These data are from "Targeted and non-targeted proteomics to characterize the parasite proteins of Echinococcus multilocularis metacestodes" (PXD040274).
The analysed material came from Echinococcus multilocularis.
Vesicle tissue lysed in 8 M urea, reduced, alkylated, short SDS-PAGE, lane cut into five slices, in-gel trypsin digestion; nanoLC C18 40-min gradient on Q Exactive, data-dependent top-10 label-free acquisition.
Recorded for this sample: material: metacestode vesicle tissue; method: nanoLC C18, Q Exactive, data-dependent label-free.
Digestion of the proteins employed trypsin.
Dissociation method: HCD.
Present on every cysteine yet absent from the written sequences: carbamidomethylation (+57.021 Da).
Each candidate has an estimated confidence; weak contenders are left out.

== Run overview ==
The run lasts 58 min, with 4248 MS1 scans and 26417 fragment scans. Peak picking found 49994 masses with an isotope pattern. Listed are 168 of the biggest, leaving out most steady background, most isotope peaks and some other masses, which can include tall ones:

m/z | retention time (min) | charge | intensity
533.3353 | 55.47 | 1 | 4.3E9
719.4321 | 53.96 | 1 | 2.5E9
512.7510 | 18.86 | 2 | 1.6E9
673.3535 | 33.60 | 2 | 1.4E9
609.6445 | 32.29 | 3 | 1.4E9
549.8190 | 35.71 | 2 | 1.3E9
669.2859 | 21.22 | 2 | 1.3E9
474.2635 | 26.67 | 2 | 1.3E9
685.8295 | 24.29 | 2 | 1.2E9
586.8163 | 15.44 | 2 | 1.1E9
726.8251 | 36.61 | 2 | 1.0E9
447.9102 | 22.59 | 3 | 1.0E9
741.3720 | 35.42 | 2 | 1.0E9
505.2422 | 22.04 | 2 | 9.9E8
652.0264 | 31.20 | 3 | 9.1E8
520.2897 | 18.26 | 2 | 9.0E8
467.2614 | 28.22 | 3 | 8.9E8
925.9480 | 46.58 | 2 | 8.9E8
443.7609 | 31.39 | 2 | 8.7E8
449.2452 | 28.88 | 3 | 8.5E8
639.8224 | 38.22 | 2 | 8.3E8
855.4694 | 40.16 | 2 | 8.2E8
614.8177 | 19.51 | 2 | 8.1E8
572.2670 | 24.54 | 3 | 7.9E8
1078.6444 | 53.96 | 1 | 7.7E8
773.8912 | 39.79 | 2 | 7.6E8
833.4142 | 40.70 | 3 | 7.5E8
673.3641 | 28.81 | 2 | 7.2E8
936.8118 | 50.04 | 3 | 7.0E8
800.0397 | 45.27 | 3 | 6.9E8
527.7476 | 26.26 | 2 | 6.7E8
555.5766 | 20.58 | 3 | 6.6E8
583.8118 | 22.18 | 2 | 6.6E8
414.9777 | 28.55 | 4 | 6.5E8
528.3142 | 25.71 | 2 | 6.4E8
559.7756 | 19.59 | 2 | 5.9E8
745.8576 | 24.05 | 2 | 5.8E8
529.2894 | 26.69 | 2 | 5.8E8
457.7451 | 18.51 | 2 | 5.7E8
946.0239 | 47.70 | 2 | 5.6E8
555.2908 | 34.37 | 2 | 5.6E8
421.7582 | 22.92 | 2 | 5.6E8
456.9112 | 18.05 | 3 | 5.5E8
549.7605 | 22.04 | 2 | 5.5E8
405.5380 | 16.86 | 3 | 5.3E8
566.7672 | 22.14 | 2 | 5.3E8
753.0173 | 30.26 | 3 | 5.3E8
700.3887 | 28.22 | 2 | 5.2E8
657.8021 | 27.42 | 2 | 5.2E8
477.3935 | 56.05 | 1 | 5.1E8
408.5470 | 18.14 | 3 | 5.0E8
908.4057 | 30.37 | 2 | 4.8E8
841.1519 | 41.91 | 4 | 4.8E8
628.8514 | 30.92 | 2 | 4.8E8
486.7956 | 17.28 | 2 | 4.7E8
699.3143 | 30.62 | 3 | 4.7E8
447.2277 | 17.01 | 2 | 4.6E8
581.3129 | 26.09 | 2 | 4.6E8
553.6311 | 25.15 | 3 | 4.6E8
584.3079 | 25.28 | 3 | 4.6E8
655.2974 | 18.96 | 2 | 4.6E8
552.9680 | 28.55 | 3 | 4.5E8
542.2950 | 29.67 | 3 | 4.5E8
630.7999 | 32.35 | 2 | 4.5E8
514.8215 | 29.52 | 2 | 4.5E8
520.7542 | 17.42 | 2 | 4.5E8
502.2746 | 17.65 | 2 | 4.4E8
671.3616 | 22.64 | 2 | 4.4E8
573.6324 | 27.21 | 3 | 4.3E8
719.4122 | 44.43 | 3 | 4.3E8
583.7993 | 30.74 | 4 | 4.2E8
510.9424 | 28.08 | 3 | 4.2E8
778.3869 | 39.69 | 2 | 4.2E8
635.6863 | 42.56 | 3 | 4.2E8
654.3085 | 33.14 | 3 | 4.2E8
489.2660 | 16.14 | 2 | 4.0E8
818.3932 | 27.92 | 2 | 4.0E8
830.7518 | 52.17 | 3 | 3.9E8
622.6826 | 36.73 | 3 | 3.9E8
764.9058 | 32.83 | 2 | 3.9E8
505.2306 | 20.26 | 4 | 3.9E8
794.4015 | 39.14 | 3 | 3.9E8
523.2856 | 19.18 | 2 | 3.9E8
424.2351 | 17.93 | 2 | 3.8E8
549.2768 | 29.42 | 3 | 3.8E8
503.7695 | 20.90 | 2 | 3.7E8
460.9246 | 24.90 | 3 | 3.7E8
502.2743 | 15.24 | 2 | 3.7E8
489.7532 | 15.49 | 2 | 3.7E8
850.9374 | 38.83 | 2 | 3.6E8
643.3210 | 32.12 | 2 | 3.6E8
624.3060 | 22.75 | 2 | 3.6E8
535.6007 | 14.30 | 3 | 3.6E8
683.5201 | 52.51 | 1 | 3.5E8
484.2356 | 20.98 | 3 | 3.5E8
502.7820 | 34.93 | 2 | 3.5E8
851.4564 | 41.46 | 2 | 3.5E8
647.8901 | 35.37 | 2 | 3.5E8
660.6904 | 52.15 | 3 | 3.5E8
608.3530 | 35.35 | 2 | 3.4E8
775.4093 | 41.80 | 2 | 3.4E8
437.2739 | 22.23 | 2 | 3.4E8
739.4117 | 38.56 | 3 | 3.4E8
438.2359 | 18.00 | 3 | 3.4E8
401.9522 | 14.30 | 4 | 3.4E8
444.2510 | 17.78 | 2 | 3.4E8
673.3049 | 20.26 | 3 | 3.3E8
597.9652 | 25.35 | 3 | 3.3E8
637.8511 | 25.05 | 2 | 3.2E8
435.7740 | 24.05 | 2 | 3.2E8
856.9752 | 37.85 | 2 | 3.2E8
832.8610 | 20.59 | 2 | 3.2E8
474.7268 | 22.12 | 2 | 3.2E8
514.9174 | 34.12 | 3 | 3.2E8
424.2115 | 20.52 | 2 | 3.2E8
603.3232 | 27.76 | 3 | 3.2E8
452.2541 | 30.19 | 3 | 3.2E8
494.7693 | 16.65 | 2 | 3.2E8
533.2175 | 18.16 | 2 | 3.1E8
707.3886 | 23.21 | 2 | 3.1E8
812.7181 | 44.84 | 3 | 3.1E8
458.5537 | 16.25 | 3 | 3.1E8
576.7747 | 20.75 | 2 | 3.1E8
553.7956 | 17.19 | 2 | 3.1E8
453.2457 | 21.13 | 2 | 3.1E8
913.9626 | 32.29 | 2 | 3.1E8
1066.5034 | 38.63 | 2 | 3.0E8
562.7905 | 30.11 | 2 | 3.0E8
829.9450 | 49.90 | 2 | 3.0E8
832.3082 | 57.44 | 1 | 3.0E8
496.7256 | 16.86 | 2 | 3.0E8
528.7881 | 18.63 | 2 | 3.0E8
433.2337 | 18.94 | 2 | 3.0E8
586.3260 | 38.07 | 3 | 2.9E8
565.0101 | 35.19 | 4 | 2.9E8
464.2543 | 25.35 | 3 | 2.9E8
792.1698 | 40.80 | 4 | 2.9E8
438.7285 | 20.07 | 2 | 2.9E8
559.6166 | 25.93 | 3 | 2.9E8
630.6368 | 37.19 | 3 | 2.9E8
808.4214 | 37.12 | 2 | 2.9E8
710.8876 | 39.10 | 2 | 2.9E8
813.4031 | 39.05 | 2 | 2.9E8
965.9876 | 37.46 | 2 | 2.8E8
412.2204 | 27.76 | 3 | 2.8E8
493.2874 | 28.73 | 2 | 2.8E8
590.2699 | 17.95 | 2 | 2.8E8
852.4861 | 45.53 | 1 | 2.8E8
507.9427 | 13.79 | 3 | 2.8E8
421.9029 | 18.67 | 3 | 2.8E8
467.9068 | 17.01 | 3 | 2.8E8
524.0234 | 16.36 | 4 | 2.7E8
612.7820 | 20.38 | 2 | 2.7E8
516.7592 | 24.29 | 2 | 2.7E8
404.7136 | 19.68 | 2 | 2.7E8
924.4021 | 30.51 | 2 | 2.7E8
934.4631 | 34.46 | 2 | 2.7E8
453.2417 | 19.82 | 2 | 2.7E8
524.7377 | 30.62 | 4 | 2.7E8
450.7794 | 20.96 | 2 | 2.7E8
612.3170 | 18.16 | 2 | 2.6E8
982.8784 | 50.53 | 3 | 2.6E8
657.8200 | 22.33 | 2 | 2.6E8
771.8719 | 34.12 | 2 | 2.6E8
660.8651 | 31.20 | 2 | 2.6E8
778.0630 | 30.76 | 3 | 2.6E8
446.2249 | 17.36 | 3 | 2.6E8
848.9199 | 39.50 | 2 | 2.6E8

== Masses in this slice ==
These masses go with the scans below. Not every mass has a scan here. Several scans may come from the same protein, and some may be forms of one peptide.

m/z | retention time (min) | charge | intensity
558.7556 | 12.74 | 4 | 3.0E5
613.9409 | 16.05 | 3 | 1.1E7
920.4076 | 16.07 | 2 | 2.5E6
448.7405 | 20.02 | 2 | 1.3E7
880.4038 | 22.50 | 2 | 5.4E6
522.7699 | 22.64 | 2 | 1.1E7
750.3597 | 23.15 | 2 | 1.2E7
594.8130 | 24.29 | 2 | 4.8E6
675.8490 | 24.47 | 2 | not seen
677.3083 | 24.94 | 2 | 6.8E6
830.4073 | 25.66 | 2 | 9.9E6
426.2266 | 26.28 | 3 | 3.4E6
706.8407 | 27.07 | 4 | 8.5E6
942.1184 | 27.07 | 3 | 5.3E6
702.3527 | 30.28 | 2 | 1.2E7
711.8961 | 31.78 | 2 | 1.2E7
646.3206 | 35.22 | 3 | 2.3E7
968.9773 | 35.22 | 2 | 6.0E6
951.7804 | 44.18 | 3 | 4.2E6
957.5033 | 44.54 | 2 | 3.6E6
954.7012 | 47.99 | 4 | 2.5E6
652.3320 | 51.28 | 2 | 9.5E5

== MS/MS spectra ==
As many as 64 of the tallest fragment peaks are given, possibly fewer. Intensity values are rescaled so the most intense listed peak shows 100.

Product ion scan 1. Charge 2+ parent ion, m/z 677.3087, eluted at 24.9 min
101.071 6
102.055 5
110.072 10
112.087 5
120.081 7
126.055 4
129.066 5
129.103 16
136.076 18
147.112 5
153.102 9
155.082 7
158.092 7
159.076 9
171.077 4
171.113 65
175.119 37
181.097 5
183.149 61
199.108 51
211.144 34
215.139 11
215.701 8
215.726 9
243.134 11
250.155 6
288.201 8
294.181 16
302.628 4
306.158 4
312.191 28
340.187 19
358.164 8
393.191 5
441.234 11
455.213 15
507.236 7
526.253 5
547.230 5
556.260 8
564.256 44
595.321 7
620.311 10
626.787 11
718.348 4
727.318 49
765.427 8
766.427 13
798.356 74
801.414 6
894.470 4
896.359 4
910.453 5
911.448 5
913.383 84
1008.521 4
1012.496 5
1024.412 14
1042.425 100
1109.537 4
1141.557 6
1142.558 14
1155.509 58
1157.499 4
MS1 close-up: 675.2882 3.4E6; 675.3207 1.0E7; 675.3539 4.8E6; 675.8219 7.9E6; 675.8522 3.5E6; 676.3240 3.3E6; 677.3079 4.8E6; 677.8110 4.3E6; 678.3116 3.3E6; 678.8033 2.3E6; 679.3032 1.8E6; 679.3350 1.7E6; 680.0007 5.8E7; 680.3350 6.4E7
Sequence: TPLEDAYGNSMR (prob. 99%)
Labelled peaks: {"175.119": "y1", "306.158": "y2", "393.191": "y3", "507.236": "y4", "564.256": "y5", "727.318": "y6", "798.356": "y7", "913.383": "y8", "1042.425": "y9", "1155.509": "y10", "626.787": "y11(2+)", "199.108": "b2", "312.191": "b3", "441.234": "b4", "556.260": "b5", "158.092": "y1-NH3", "547.230": "y5-NH3", "896.359": "y8-NH3", "1024.412": "y9-H2O", "181.097": "b2-H2O", "294.181": "b3-H2O", "171.113": "a2", "183.149": "int PL-CO", "211.144": "int PL", "215.139": "int LE-CO", "243.134": "int LE", "340.187": "int PLE", "455.213": "int PLED", "526.253": "int PLEDA", "102.055": "E immonium", "112.087": "R-NH3 immonium", "136.076": "Y immonium"}

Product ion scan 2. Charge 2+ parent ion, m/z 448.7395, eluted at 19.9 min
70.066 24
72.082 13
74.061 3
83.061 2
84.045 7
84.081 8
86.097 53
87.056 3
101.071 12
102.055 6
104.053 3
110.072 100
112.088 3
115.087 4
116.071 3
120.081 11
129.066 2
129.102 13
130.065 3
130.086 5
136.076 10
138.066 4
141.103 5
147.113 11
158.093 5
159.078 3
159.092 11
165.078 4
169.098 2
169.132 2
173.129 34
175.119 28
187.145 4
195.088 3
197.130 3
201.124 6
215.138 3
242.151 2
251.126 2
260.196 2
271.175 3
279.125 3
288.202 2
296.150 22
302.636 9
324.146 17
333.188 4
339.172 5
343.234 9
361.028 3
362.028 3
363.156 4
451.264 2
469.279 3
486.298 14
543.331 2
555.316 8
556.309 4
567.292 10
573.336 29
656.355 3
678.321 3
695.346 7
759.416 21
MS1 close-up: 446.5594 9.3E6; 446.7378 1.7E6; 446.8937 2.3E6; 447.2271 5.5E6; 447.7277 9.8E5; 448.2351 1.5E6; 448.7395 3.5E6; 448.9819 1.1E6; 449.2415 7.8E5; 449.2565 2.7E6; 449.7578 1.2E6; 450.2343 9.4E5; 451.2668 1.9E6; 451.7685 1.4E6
Sequence: HWSPTLR (prob. 99%)
Labelled peaks: {"175.119": "y1", "288.202": "y2", "486.298": "y4", "573.336": "y5", "759.416": "y6", "324.146": "b2", "158.093": "y1-NH3", "271.175": "y2-NH3", "469.279": "y4-NH3", "556.309": "y5-NH3", "296.150": "a2", "187.145": "int TL-CO", "197.130": "int TL-H2O", "215.138": "int TL", "70.066": "P immonium", "74.061": "T immonium", "86.097": "L/I immonium", "110.072": "H immonium", "112.088": "R-NH3 immonium", "159.092": "W immonium"}

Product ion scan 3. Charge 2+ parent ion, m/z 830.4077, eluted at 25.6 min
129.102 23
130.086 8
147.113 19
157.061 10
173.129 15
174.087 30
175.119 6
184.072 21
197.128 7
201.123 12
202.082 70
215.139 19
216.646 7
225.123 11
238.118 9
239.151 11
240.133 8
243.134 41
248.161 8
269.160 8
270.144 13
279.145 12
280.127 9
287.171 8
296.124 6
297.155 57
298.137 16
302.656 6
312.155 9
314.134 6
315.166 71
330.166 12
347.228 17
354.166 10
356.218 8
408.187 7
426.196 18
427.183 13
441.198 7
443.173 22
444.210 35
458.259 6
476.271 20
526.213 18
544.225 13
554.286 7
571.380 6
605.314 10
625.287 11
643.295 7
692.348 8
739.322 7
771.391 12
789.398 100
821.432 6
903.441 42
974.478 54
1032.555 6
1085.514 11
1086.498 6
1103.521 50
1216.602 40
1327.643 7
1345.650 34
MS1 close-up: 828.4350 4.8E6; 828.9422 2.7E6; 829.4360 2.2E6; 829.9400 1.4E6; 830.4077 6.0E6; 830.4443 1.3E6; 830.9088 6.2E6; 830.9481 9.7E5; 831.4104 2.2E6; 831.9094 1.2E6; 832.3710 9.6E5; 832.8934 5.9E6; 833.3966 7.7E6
Sequence: NSIELEANPSEETVK (prob. 99%)
Labelled peaks: {"147.113": "y1", "347.228": "y3", "476.271": "y4", "605.314": "y5", "692.348": "y6", "789.398": "y7", "903.441": "y8", "974.478": "y9", "1103.521": "y10", "1216.602": "y11", "1345.650": "y12", "202.082": "b2", "315.166": "b3", "444.210": "b4", "129.102": "y1-H2O", "130.086": "y1-NH3", "458.259": "y4-H2O", "771.391": "y7-H2O", "1085.514": "y10-H2O", "1086.498": "y10-NH3", "1327.643": "y12-H2O", "184.072": "b2-H2O", "297.155": "b3-H2O", "298.137": "b3-NH3", "426.196": "b4-H2O", "427.183": "b4-NH3", "174.087": "a2", "287.171": "a3", "173.129": "int SI-CO", "201.123": "int SI", "215.139": "int IE-CO", "225.123": "int IE-H2O", "243.134": "int IE", "296.124": "int PSE-H2O", "312.155": "int SIE-H2O", "314.134": "int PSE", "330.166": "int SIE", "356.218": "int IEL", "544.225": "int PSEET", "643.295": "int PSEETV"}

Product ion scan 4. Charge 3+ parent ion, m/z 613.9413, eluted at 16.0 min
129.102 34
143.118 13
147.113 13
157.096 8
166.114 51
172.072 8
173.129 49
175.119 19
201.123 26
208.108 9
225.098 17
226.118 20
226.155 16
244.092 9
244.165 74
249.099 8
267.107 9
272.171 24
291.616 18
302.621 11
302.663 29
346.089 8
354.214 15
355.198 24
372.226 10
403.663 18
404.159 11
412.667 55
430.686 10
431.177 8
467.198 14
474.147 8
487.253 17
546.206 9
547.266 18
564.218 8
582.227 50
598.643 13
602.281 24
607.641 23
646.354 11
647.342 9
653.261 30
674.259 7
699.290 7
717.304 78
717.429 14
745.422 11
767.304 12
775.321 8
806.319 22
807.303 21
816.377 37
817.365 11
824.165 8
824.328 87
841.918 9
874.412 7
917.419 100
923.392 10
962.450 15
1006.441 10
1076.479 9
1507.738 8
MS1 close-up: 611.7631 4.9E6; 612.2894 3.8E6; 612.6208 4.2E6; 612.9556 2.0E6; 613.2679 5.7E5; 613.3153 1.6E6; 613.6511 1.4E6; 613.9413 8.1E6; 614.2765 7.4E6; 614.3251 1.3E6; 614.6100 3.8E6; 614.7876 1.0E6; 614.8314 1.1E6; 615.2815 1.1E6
Sequence: HSQNDANGVTVDDDQPK (prob. 99%)
Labelled peaks: {"147.113": "y1", "244.165": "y2", "372.226": "y3", "487.253": "y4", "602.281": "y5", "717.304": "y6", "816.377": "y7", "917.419": "y8", "225.098": "b2", "467.198": "b4", "582.227": "b5", "291.616": "b5(2+)", "653.261": "b6", "767.304": "b7", "824.328": "b8", "412.667": "b8(2+)", "923.392": "b9", "129.102": "y1-H2O", "226.155": "y2-H2O", "354.214": "y3-H2O", "355.198": "y3-NH3", "699.290": "y6-H2O", "564.218": "b5-H2O", "806.319": "b8-H2O", "807.303": "b8-NH3", "403.663": "b8-H2O(2+)", "404.159": "b8-NH3(2+)", "1006.441": "b10-H2O", "157.096": "int GV", "172.072": "int NG", "173.129": "int VT-CO", "201.123": "int VT", "226.118": "int QP", "244.092": "int DQ", "346.089": "int DDD", "431.177": "int TVDD", "474.147": "int DDDQ"}

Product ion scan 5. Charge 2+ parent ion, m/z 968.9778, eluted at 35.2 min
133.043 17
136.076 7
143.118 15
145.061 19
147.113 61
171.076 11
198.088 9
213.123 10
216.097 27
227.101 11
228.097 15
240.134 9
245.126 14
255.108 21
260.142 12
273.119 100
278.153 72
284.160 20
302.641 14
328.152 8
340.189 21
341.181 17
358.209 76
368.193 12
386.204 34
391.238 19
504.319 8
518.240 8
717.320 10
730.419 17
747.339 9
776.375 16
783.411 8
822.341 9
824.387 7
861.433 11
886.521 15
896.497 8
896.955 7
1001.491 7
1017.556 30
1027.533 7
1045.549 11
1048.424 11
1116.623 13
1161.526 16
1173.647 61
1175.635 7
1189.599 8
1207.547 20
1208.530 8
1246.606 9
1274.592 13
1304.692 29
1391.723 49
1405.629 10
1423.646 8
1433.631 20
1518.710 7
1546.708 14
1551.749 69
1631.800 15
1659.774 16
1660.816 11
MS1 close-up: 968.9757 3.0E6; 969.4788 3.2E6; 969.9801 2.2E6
Sequence: SGAGICSMGVMRPELIMK (prob. 99%)
Labelled peaks: {"147.113": "y1", "278.153": "y2", "391.238": "y3", "504.319": "y4", "730.419": "y6", "886.521": "y7", "1017.556": "y8", "1116.623": "y9", "1173.647": "y10", "1304.692": "y11", "1391.723": "y12", "1551.749": "y13", "776.375": "y13(2+)", "861.433": "y15(2+)", "896.955": "y16(2+)", "145.061": "b2", "216.097": "b3", "273.119": "b4", "386.204": "b5", "1207.547": "b12", "1433.631": "b14", "717.320": "b14(2+)", "1546.708": "b15", "260.142": "y2-H2O", "198.088": "b3-H2O", "255.108": "b4-H2O", "368.193": "b5-H2O", "245.126": "a4", "358.209": "a5", "1405.629": "a14", "227.101": "int PE", "340.189": "int PEL", "133.043": "C(cam) immonium"}

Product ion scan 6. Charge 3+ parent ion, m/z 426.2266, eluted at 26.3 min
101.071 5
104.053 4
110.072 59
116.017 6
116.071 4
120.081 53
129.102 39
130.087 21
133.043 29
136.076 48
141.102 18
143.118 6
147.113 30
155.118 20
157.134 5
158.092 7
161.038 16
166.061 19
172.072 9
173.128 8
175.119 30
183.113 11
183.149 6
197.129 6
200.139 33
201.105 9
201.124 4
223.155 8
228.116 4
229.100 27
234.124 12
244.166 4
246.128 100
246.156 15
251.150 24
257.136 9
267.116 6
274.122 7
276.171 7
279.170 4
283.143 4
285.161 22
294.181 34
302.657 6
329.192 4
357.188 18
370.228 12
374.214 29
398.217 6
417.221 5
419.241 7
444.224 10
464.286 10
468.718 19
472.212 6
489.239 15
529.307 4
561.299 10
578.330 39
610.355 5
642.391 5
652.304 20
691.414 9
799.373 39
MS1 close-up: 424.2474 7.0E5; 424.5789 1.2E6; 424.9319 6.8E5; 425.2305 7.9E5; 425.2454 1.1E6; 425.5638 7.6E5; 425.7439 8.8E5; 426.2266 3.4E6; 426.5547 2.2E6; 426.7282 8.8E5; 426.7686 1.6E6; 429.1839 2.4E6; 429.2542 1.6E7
Sequence: QALDHFTVAFK (prob. 95%)
Labelled peaks: {"147.113": "y1", "294.181": "y2", "183.113": "y3(2+)", "464.286": "y4", "283.143": "b5(2+)", "129.102": "y1-H2O", "130.087": "y1-NH3", "276.171": "y2-H2O", "101.071": "a1", "110.072": "H immonium", "120.081": "F immonium"}

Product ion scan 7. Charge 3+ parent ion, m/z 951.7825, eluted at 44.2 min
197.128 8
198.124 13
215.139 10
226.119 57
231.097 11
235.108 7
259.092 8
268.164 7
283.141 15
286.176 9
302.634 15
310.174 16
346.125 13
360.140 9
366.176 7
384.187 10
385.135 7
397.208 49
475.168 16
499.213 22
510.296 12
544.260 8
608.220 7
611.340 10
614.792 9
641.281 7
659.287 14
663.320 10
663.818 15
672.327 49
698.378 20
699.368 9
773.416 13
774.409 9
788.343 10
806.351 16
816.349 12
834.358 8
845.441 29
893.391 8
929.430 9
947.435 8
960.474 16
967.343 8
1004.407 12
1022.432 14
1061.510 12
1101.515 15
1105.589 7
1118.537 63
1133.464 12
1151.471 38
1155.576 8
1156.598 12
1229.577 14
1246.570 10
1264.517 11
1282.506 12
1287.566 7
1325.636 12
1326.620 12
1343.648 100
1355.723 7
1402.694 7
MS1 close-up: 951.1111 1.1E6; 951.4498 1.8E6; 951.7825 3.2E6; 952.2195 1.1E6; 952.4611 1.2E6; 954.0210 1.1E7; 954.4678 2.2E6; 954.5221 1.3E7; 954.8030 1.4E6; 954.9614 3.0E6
Sequence: AITEEDFSEEMLLPQGTDFSTISYK selected as M+2 (prob. 99%)
Labelled peaks: {"310.174": "y2", "397.208": "y3", "510.296": "y4", "611.340": "y5", "698.378": "y6", "845.441": "y7", "960.474": "y8", "1061.510": "y9", "1118.537": "y10", "1343.648": "y12", "672.327": "y12(2+)", "286.176": "b3", "544.260": "b5", "659.287": "b6", "806.351": "b7", "893.391": "b8", "1022.432": "b9", "1151.471": "b10", "1282.506": "b11", "1101.515": "y10-NH3", "1229.577": "y11-NH3", "614.792": "y11-H2O(2+)", "1325.636": "y12-H2O", "1326.620": "y12-NH3", "663.320": "y12-H2O(2+)", "663.818": "y12-NH3(2+)", "268.164": "b3-H2O", "641.281": "b6-H2O", "788.343": "b7-H2O", "1004.407": "b9-H2O", "1133.464": "b10-H2O", "1264.517": "b11-H2O", "197.128": "int IT-H2O", "198.124": "int PQ-CO", "215.139": "int IT", "226.119": "int PQ", "231.097": "int TE", "235.108": "int FS", "259.092": "int EE", "283.141": "int PQG", "346.125": "int SEE", "360.140": "int TEE", "384.187": "int PQGT", "475.168": "int TEED", "499.213": "int PQGTD"}

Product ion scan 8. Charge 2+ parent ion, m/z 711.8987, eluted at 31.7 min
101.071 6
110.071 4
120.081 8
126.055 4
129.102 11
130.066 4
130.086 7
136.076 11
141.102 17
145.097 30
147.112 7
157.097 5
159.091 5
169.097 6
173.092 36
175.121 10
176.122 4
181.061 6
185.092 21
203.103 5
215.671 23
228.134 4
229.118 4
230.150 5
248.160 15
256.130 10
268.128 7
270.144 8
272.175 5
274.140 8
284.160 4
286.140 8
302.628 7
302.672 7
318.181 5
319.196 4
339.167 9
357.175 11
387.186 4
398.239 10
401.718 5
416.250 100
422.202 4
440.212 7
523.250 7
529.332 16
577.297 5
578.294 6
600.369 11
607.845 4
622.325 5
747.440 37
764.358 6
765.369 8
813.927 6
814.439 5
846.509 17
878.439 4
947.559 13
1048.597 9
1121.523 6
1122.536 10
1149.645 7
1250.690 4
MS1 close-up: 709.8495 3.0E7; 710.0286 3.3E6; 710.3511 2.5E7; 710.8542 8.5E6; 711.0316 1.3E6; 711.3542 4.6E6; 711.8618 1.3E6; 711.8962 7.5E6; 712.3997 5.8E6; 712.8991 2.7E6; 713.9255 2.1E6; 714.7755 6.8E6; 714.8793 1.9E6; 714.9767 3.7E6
Sequence: TATTTTVFALPATK (prob. 99%)
Labelled peaks: {"147.112": "y1", "248.160": "y2", "319.196": "y3", "416.250": "y4", "529.332": "y5", "600.369": "y6", "747.440": "y7", "846.509": "y8", "947.559": "y9", "1048.597": "y10", "1149.645": "y11", "1250.690": "y12", "173.092": "b2", "274.140": "b3", "129.102": "y1-H2O", "130.086": "y1-NH3", "230.150": "y2-H2O", "398.239": "y4-H2O", "256.130": "b3-H2O", "357.175": "b4-H2O", "145.097": "a2", "141.102": "int PA-CO", "169.097": "int PA", "185.092": "int TT-H2O", "203.103": "int TT", "270.144": "int PAT", "318.181": "int VFA", "120.081": "F immonium"}

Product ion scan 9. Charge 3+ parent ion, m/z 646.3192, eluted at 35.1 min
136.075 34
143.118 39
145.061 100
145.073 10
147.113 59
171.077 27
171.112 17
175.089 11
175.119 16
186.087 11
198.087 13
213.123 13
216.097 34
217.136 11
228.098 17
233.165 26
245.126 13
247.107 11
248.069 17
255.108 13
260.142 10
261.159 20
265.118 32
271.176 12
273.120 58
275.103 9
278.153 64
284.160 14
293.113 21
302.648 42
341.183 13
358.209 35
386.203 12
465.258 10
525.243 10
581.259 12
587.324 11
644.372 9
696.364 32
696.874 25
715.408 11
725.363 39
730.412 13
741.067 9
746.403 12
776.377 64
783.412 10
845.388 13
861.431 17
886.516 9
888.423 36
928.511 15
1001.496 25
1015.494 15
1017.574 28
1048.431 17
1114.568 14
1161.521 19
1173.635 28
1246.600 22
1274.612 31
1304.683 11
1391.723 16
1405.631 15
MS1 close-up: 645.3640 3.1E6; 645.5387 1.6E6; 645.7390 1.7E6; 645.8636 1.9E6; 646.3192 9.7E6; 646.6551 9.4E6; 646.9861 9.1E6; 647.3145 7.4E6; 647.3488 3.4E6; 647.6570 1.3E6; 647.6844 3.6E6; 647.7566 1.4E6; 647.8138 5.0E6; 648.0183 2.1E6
The same neutral mass as scan 5, in a different charge state and at about the same time. The peaks in common include that scan's y2, y6, y7, y10, y11, y12, y13(2+) and y15(2+).
Sequence: SGAGICSMGVMRPELIMK (prob. 99%)
Labelled peaks: {"147.113": "y1", "278.153": "y2", "730.412": "y6", "886.516": "y7", "1173.635": "y10", "587.324": "y10(2+)", "1304.683": "y11", "1391.723": "y12", "696.364": "y12(2+)", "776.377": "y13(2+)", "861.431": "y15(2+)", "145.061": "b2", "216.097": "b3", "273.120": "b4", "386.203": "b5", "260.142": "y2-H2O", "888.423": "y16-NH3(2+)", "198.087": "b3-H2O", "255.108": "b4-H2O", "245.126": "a4", "358.209": "a5", "143.118": "int GI-CO", "171.112": "int GI", "186.087": "int GAG", "248.069": "int CS"}

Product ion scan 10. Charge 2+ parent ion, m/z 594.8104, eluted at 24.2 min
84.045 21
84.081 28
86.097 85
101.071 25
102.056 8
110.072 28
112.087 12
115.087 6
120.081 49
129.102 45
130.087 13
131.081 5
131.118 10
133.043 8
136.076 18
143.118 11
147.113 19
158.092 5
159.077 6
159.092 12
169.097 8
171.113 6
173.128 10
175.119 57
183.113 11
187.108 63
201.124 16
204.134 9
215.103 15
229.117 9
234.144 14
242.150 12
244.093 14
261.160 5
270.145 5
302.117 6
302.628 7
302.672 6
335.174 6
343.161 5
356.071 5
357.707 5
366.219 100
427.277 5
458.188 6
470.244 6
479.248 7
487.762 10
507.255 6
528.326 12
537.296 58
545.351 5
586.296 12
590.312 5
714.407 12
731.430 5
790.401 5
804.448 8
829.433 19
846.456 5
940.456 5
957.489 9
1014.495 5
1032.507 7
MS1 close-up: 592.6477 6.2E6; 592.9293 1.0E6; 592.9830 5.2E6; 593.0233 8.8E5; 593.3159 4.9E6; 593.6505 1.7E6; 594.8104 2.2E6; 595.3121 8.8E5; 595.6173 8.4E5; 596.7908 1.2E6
Sequence: DVQDWTIRR (prob. 95%)
Labelled peaks: {"175.119": "y1", "545.351": "y4", "731.430": "y5", "366.219": "y5(2+)", "846.456": "y6", "487.762": "y7(2+)", "537.296": "y8(2+)", "215.103": "b2", "343.161": "b3", "458.188": "b4", "1014.495": "b8", "158.092": "y1-NH3", "427.277": "y3-NH3", "528.326": "y4-NH3", "714.407": "y5-NH3", "357.707": "y5-NH3(2+)", "829.433": "y6-NH3", "957.489": "y7-NH3", "479.248": "y7-NH3(2+)", "187.108": "a2", "586.296": "prec-NH3(2+)", "244.093": "int QD", "84.045": "Q-NH3 immonium", "86.097": "L/I immonium", "101.071": "Q immonium", "112.087": "R-NH3 immonium", "159.092": "W immonium"}

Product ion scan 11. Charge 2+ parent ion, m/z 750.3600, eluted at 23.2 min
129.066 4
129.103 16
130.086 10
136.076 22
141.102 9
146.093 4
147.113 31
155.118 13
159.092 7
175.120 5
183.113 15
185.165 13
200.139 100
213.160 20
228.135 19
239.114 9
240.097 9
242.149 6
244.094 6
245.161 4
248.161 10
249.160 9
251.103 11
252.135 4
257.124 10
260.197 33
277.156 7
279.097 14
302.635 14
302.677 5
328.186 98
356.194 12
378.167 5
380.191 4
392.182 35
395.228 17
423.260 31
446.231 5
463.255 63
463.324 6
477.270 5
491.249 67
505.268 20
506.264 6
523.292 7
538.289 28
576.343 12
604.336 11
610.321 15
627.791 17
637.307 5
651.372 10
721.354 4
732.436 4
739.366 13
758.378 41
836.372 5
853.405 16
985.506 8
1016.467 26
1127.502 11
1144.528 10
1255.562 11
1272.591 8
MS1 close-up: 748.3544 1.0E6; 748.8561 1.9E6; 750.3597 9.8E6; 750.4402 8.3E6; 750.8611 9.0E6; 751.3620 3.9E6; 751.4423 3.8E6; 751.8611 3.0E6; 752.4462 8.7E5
Sequence: NIQQYNESQFTK (prob. 99%)
Labelled peaks: {"147.113": "y1", "248.161": "y2", "395.228": "y3", "523.292": "y4", "610.321": "y5", "739.366": "y6", "853.405": "y7", "1016.467": "y8", "1144.528": "y9", "1272.591": "y10", "228.135": "b2", "356.194": "b3", "129.103": "y1-H2O", "130.086": "y1-NH3", "506.264": "y4-NH3", "721.354": "y6-H2O", "836.372": "y7-NH3", "1127.502": "y9-NH3", "1255.562": "y10-NH3", "627.791": "y10-H2O(2+)", "200.139": "a2", "136.076": "Y immonium"}

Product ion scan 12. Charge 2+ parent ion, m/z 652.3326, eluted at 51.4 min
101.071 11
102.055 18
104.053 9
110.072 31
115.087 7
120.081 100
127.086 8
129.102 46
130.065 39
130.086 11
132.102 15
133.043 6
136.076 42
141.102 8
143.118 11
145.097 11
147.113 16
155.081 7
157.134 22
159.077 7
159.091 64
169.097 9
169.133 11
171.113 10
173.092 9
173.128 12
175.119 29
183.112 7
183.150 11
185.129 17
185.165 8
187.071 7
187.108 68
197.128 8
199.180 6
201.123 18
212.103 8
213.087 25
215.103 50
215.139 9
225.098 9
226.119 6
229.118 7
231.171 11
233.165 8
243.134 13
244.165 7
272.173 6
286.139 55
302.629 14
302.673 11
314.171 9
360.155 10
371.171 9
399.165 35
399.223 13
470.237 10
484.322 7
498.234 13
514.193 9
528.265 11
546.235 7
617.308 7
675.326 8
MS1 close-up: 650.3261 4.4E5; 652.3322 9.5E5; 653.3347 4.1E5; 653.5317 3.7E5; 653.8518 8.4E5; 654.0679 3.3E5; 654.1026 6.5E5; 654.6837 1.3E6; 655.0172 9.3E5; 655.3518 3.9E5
Sequence: DVAIEFPDWVL (prob. 99%)
Labelled peaks: {"132.102": "y1", "231.171": "y2", "215.103": "b2", "286.139": "b3", "399.223": "b4", "528.265": "b5", "675.326": "b6", "187.108": "a2", "314.171": "int AIE", "360.155": "int FPD", "399.165": "int PDW", "498.234": "int PDWV", "546.235": "int FPDW", "102.055": "E immonium", "120.081": "F immonium", "159.091": "W immonium"}

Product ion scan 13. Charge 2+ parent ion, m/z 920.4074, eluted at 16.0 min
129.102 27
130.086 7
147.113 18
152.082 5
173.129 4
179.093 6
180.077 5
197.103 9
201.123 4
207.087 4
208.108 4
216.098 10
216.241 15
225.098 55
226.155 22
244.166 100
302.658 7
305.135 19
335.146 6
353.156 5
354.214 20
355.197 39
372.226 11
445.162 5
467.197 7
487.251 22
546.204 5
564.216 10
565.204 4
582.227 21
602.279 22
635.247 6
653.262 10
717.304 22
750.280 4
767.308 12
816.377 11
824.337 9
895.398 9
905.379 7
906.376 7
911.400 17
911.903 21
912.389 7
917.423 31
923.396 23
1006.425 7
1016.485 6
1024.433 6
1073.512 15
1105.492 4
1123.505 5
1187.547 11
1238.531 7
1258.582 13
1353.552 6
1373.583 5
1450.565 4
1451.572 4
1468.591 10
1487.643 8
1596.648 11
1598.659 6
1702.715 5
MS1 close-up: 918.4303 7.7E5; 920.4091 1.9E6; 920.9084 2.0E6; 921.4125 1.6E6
The same neutral mass as scan 4, at another charge and at about the same time. Recurring here: that scan's y1, y2, y3, y4, y5, y6, y7 and y8.
Sequence: HSQNDANGVTVDDDQPK (prob. 99%)
Labelled peaks: {"147.113": "y1", "244.166": "y2", "372.226": "y3", "487.251": "y4", "602.279": "y5", "717.304": "y6", "816.377": "y7", "917.423": "y8", "1016.485": "y9", "1073.512": "y10", "1187.547": "y11", "1258.582": "y12", "1487.643": "y14", "225.098": "b2", "353.156": "b3", "467.197": "b4", "582.227": "b5", "653.262": "b6", "767.308": "b7", "824.337": "b8", "923.396": "b9", "1024.433": "b10", "1123.505": "b11", "1238.531": "b12", "1353.552": "b13", "1468.591": "b14", "1596.648": "b15", "129.102": "y1-H2O", "130.086": "y1-NH3", "226.155": "y2-H2O", "354.214": "y3-H2O", "355.197": "y3-NH3", "207.087": "b2-H2O", "335.146": "b3-H2O", "564.216": "b5-H2O", "565.204": "b5-NH3", "635.247": "b6-H2O", "750.280": "b7-NH3", "905.379": "b9-H2O", "906.376": "b9-NH3", "1006.425": "b10-H2O", "1105.492": "b11-H2O", "1450.565": "b14-H2O", "1451.572": "b14-NH3", "197.103": "a2", "895.398": "a9", "911.400": "prec-H2O(2+)", "911.903": "prec-NH3(2+)", "173.129": "int VT-CO", "201.123": "int VT", "216.098": "int SQ"}

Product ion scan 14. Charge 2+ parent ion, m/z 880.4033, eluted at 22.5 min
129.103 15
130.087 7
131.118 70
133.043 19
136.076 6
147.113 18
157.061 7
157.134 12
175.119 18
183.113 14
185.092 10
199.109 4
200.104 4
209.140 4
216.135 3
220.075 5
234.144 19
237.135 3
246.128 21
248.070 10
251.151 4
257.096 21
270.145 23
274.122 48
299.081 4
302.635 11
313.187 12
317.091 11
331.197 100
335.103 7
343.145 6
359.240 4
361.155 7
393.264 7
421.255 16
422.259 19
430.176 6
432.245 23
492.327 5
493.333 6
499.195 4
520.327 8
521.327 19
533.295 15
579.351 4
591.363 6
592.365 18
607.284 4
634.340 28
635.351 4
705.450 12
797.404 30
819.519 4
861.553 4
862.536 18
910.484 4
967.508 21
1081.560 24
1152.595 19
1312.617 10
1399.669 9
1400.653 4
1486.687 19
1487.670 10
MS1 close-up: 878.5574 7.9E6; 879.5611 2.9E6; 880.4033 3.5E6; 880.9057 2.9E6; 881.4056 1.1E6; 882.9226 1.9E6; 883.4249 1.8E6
Sequence: LCSSCANGLYTTTPSK (prob. 99%)
Labelled peaks: {"147.113": "y1", "234.144": "y2", "331.197": "y3", "432.245": "y4", "533.295": "y5", "634.340": "y6", "797.404": "y7", "910.484": "y8", "967.508": "y9", "1081.560": "y10", "1152.595": "y11", "1312.617": "y12", "1399.669": "y13", "1486.687": "y14", "274.122": "b2", "361.155": "b3", "129.103": "y1-H2O", "130.087": "y1-NH3", "216.135": "y2-H2O", "313.187": "y3-H2O", "343.145": "b3-H2O", "430.176": "b4-H2O", "246.128": "a2", "185.092": "int PS", "199.109": "int TP", "220.075": "int CS-CO", "248.070": "int CS", "317.091": "int CSS-H2O", "335.103": "int CSS", "133.043": "C(cam) immonium", "136.076": "Y immonium"}

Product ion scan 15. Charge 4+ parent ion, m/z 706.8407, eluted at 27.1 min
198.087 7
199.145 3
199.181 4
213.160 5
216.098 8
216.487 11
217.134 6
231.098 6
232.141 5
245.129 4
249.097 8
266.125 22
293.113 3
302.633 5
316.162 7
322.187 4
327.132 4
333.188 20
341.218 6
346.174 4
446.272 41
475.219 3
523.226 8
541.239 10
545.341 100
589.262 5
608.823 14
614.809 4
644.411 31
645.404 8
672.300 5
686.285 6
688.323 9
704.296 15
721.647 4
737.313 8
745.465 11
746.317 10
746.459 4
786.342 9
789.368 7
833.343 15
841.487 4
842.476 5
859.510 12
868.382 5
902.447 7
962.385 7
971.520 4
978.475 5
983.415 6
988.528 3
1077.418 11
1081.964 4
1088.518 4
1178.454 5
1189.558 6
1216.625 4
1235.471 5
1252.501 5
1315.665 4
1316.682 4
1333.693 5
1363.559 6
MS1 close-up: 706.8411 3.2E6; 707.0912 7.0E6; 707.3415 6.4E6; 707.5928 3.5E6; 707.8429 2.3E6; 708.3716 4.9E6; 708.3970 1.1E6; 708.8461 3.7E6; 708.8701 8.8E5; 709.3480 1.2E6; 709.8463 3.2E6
Sequence: HQSTSYEEDTGKQPFTENTVVITGR (prob. 99%)
Labelled peaks: {"232.141": "y2", "333.188": "y3", "446.272": "y4", "545.341": "y5", "644.411": "y6", "745.465": "y7", "859.510": "y8", "988.528": "y9", "1333.693": "y12", "266.125": "b2", "541.239": "b5", "704.296": "b6", "833.343": "b7", "962.385": "b8", "1077.418": "b9", "1178.454": "b10", "1235.471": "b11", "1363.559": "b12", "746.317": "b13(2+)", "868.382": "b15(2+)", "983.415": "b17(2+)", "316.162": "y3-NH3", "841.487": "y8-H2O", "842.476": "y8-NH3", "971.520": "y9-NH3", "1316.682": "y12-NH3", "249.097": "b2-NH3", "523.226": "b5-H2O", "686.285": "b6-H2O", "737.313": "b13-H2O(2+)", "786.342": "b14-NH3(2+)", "1081.964": "b19-H2O(2+)", "198.087": "int QS-H2O", "199.145": "int VV", "213.160": "int VI", "216.098": "int QS", "217.134": "int PF-CO", "231.098": "int TE", "245.129": "int PF", "293.113": "int YE", "346.174": "int PFT", "475.219": "int PFTE", "589.262": "int PFTEN"}

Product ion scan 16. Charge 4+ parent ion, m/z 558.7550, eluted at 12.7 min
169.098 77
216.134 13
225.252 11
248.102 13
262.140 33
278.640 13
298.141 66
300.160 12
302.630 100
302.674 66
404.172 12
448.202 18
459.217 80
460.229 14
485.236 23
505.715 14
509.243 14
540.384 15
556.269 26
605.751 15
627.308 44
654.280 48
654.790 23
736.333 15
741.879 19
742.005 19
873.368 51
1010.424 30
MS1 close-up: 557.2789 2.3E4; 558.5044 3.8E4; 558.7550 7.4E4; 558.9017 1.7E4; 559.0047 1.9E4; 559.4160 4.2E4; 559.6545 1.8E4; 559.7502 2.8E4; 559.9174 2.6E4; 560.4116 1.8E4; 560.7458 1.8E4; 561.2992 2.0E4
Sequence: SKQDPAPAEPAEHGSGSHGEDK selected as M+1 (prob. 90%)
Labelled peaks: {"262.140": "y2", "448.202": "y4", "873.368": "y9", "1010.424": "y10", "505.715": "y10(2+)", "605.751": "y12(2+)", "404.172": "y12(3+)", "654.280": "y13(2+)", "216.134": "b2", "459.217": "b4", "556.269": "b5", "278.640": "b5(2+)", "627.308": "b6", "169.098": "int PA", "298.141": "int PAE"}

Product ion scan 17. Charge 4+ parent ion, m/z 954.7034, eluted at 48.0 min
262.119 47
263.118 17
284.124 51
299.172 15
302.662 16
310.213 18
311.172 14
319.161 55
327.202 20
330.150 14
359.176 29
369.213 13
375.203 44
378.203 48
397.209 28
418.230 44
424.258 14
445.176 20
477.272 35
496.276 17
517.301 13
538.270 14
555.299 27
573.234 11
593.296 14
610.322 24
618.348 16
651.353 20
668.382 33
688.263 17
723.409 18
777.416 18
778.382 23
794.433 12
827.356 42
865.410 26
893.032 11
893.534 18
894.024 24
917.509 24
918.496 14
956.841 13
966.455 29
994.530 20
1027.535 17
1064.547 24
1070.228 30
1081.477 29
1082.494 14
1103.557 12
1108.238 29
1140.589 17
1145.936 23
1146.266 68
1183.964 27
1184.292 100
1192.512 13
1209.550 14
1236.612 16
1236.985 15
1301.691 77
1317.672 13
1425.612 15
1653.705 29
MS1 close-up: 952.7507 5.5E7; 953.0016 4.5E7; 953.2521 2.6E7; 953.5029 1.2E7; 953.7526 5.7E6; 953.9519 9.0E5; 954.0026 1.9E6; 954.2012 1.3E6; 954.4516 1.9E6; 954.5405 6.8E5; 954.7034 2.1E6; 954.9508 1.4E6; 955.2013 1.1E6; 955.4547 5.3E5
Sequence: IMNPVITSYSEMPDALVNLAPMTDQDTSCTVVDGK selected as M+3 (prob. 85%) or something unlisted (prob. 15%)
Labelled peaks: {"319.161": "y3", "418.230": "y4", "517.301": "y5", "618.348": "y6", "778.382": "y7", "865.410": "y8", "966.455": "y9", "1081.477": "y10", "1209.550": "y11", "1425.612": "y13", "1653.705": "y15", "827.356": "y15(2+)", "359.176": "b3", "555.299": "b5", "668.382": "b6", "1192.512": "y11-NH3", "538.270": "b5-NH3", "651.353": "b6-NH3", "284.124": "int PDA", "299.172": "int NLA", "310.213": "int PVI", "311.172": "int NPV", "327.202": "int LVN", "330.150": "int PMT", "397.209": "int PDAL", "424.258": "int NPVI", "445.176": "int SEMP", "496.276": "int PDALV", "573.234": "int PMTDQ", "610.322": "int PDALVN", "688.263": "int PMTDQD"}

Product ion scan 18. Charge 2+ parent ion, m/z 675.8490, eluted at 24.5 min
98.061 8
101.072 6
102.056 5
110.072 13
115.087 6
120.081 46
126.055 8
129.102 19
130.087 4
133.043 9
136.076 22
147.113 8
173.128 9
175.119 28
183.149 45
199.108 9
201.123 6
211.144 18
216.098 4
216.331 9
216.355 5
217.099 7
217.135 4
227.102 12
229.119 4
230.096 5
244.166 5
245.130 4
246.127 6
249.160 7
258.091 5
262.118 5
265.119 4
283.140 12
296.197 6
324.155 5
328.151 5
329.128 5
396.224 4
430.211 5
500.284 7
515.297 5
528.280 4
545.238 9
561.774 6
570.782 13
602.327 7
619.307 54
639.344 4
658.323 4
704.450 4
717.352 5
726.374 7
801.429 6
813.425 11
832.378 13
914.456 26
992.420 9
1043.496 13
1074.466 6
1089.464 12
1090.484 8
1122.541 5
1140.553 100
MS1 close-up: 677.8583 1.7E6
Sequence: LPPETSSYSTLR (prob. 99%)
Labelled peaks: {"175.119": "y1", "639.344": "y5", "726.374": "y6", "914.456": "y8", "1043.496": "y9", "1140.553": "y10", "570.782": "y10(2+)", "619.307": "y11(2+)", "211.144": "b2", "1122.541": "y10-H2O", "561.774": "y10-H2O(2+)", "183.149": "a2", "199.108": "int PE-CO", "227.102": "int PE", "324.155": "int PPE", "328.151": "int PET", "102.056": "E immonium", "136.076": "Y immonium"}

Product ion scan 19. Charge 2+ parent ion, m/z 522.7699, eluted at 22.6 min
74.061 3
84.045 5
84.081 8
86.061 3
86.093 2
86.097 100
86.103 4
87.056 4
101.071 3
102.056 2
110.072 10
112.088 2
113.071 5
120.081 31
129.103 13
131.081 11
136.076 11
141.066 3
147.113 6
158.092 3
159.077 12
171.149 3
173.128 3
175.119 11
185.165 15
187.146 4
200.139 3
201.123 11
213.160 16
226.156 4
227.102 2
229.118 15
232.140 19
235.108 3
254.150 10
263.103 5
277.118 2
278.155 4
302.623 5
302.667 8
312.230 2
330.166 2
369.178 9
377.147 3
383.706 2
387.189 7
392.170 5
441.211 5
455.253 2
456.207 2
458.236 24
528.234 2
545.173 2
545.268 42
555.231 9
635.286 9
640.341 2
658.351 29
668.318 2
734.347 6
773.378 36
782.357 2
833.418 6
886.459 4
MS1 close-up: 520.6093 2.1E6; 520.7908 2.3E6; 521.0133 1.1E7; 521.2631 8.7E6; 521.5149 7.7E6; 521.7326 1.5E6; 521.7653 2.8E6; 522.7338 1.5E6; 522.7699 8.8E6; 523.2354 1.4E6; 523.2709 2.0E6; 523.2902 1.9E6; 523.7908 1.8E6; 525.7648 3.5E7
Sequence: GTIDLSPEGR (prob. 99%)
Labelled peaks: {"175.119": "y1", "232.140": "y2", "458.236": "y4", "545.268": "y5", "658.351": "y6", "773.378": "y7", "886.459": "y8", "159.077": "b2", "387.189": "b4", "158.092": "y1-NH3", "441.211": "y4-NH3", "640.341": "y6-H2O", "141.066": "b2-H2O", "254.150": "b3-H2O", "369.178": "b4-H2O", "131.081": "a2", "173.128": "int LS-CO", "201.123": "int LS", "227.102": "int PE", "229.118": "int ID", "330.166": "int TID", "74.061": "T immonium", "84.045": "E-H2O immonium", "86.097": "L/I immonium", "102.056": "E immonium", "112.088": "R-NH3 immonium"}
Looks chimeric with: VLVVGQGDMK (2+), giving y1 147.113, b2 213.160, y2 278.155, b3 312.230, y6 635.286, y7 734.347, y8 833.418

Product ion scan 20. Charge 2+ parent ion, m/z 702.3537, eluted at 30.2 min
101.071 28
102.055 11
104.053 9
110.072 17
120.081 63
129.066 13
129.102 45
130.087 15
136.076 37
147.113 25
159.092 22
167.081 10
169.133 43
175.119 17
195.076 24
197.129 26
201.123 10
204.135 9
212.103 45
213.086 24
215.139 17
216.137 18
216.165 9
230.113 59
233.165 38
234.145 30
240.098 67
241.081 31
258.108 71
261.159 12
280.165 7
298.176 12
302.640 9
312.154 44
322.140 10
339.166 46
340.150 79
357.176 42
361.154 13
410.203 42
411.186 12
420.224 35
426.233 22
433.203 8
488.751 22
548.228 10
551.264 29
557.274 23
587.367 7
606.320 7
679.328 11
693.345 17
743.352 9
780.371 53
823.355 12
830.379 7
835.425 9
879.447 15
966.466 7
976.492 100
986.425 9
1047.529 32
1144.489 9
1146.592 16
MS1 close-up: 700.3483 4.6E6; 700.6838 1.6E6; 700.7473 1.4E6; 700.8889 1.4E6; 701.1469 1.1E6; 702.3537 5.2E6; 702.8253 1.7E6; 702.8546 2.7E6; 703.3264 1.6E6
Sequence: QEVAPVTQMWSK (prob. 99%)
Labelled peaks: {"147.113": "y1", "234.145": "y2", "420.224": "y3", "551.264": "y4", "679.328": "y5", "780.371": "y6", "879.447": "y7", "976.492": "y8", "488.751": "y8(2+)", "1047.529": "y9", "1146.592": "y10", "258.108": "b2", "357.176": "b3", "129.102": "y1-H2O", "130.087": "y1-NH3", "216.137": "y2-H2O", "240.098": "b2-H2O", "241.081": "b2-NH3", "339.166": "b3-H2O", "340.150": "b3-NH3", "410.203": "b4-H2O", "411.186": "b4-NH3", "606.320": "b6-H2O", "835.425": "b8-H2O", "966.466": "b9-H2O", "101.071": "a1", "230.113": "a2", "693.345": "prec-H2O(2+)", "169.133": "int PV-CO", "197.129": "int PV", "201.123": "int VT", "280.165": "int PVT-H2O", "298.176": "int PVT", "361.154": "int TQM", "426.233": "int PVTQ", "557.274": "int PVTQM", "743.352": "int PVTQMW", "102.055": "E immonium", "104.053": "M immonium", "159.092": "W immonium"}
Looks chimeric with: IFSAYFQDNDGK (2+), giving y2 204.135, b2 261.159, y4 433.203, y5 548.228, y7 823.355, y8 986.425, y10 1144.489

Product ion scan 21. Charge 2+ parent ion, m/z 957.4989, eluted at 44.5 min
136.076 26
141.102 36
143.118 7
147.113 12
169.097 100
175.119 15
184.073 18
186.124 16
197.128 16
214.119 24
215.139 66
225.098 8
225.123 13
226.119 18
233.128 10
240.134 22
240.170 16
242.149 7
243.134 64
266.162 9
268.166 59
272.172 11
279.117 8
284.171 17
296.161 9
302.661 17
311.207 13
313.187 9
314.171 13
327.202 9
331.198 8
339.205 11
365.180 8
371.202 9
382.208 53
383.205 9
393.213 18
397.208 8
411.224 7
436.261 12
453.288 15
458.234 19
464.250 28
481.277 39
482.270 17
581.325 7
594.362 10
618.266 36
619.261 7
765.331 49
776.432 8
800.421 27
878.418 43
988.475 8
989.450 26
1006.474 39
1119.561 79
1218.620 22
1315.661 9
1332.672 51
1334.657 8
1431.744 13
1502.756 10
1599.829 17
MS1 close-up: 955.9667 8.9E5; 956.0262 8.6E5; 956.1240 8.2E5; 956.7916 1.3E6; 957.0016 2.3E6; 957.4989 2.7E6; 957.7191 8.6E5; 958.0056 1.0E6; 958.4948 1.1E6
Sequence: unassigned

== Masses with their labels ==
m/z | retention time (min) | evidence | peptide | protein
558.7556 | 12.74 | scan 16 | SKQDPAPAEPAEHGSGSHGEDK selected as M+1 | Vacuolar protein sorting associated protein VTA1 (A0A068YAL4)
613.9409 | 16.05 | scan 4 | HSQNDANGVTVDDDQPK | Expressed conserved protein (A0A068Y889)
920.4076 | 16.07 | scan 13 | HSQNDANGVTVDDDQPK | Expressed conserved protein (A0A068Y889)
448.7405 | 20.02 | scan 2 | HWSPTLR | Expressed conserved protein (A0A068Y889)
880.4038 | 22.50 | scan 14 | LCSSCANGLYTTTPSK | Expressed conserved protein (A0A068Y889)
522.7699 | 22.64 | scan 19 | GTIDLSPEGR | Expressed conserved protein (A0A068Y889)
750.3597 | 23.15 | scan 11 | NIQQYNESQFTK | Expressed conserved protein (A0A068Y889)
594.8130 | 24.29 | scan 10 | DVQDWTIRR | Expressed conserved protein (A0A068Y889)
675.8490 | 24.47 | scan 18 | LPPETSSYSTLR | Expressed conserved protein (A0A068Y889)
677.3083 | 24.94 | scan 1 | TPLEDAYGNSMR | Expressed conserved protein (A0A068Y889)
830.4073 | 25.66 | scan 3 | NSIELEANPSEETVK | Expressed conserved protein (A0A068Y889)
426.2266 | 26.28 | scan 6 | QALDHFTVAFK | Vacuolar protein sorting associated protein VTA1 (A0A068YAL4)
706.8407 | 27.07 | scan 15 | HQSTSYEEDTGKQPFTENTVVITGR | Expressed conserved protein (A0A068Y889)
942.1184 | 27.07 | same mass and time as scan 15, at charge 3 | HQSTSYEEDTGKQPFTENTVVITGR | Expressed conserved protein (A0A068Y889)
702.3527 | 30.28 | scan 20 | QEVAPVTQMWSK | Expressed conserved protein (A0A068Y889)
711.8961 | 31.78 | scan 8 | TATTTTVFALPATK | Expressed conserved protein (A0A068Y889)
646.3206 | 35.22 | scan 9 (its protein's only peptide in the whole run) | SGAGICSMGVMRPELIMK | V-type proton ATPase proteolipid subunit (A0A068YKX8) (rests on one peptide)
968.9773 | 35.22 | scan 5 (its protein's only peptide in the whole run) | SGAGICSMGVMRPELIMK | V-type proton ATPase proteolipid subunit (A0A068YKX8) (rests on one peptide)
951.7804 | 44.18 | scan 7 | AITEEDFSEEMLLPQGTDFSTISYK selected as M+2 | Expressed conserved protein (A0A068Y889)
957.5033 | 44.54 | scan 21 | no label | -
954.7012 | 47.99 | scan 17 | IMNPVITSYSEMPDALVNLAPMTDQDTSCTVVDGK selected as M+3 | Expressed conserved protein (A0A068Y889)
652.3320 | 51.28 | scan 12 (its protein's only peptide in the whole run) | DVAIEFPDWVL | 40S ribosomal protein S7 (A0A068YER8) (rests on one peptide)

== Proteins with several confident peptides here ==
- Scans 1, 2, 3, 4, 7, 8, 10, 11, 13, 14, 15, 17, 18, 19 and 20: 14 peptides of Expressed conserved protein (EmuJ_000696700, A0A068Y889). These scans cover residues 13-24, 37-52, 159-167, 190-201, 216-247, 252-263, 267-291, 298-309, 317-361, 375-389 and 395-425 of its 497 residues.
- Scans 6 and 16: 2 peptides of Vacuolar protein sorting associated protein VTA1 (A0A068YAL4). These scans cover residues 89-99 and 189-210 of its 255 residues.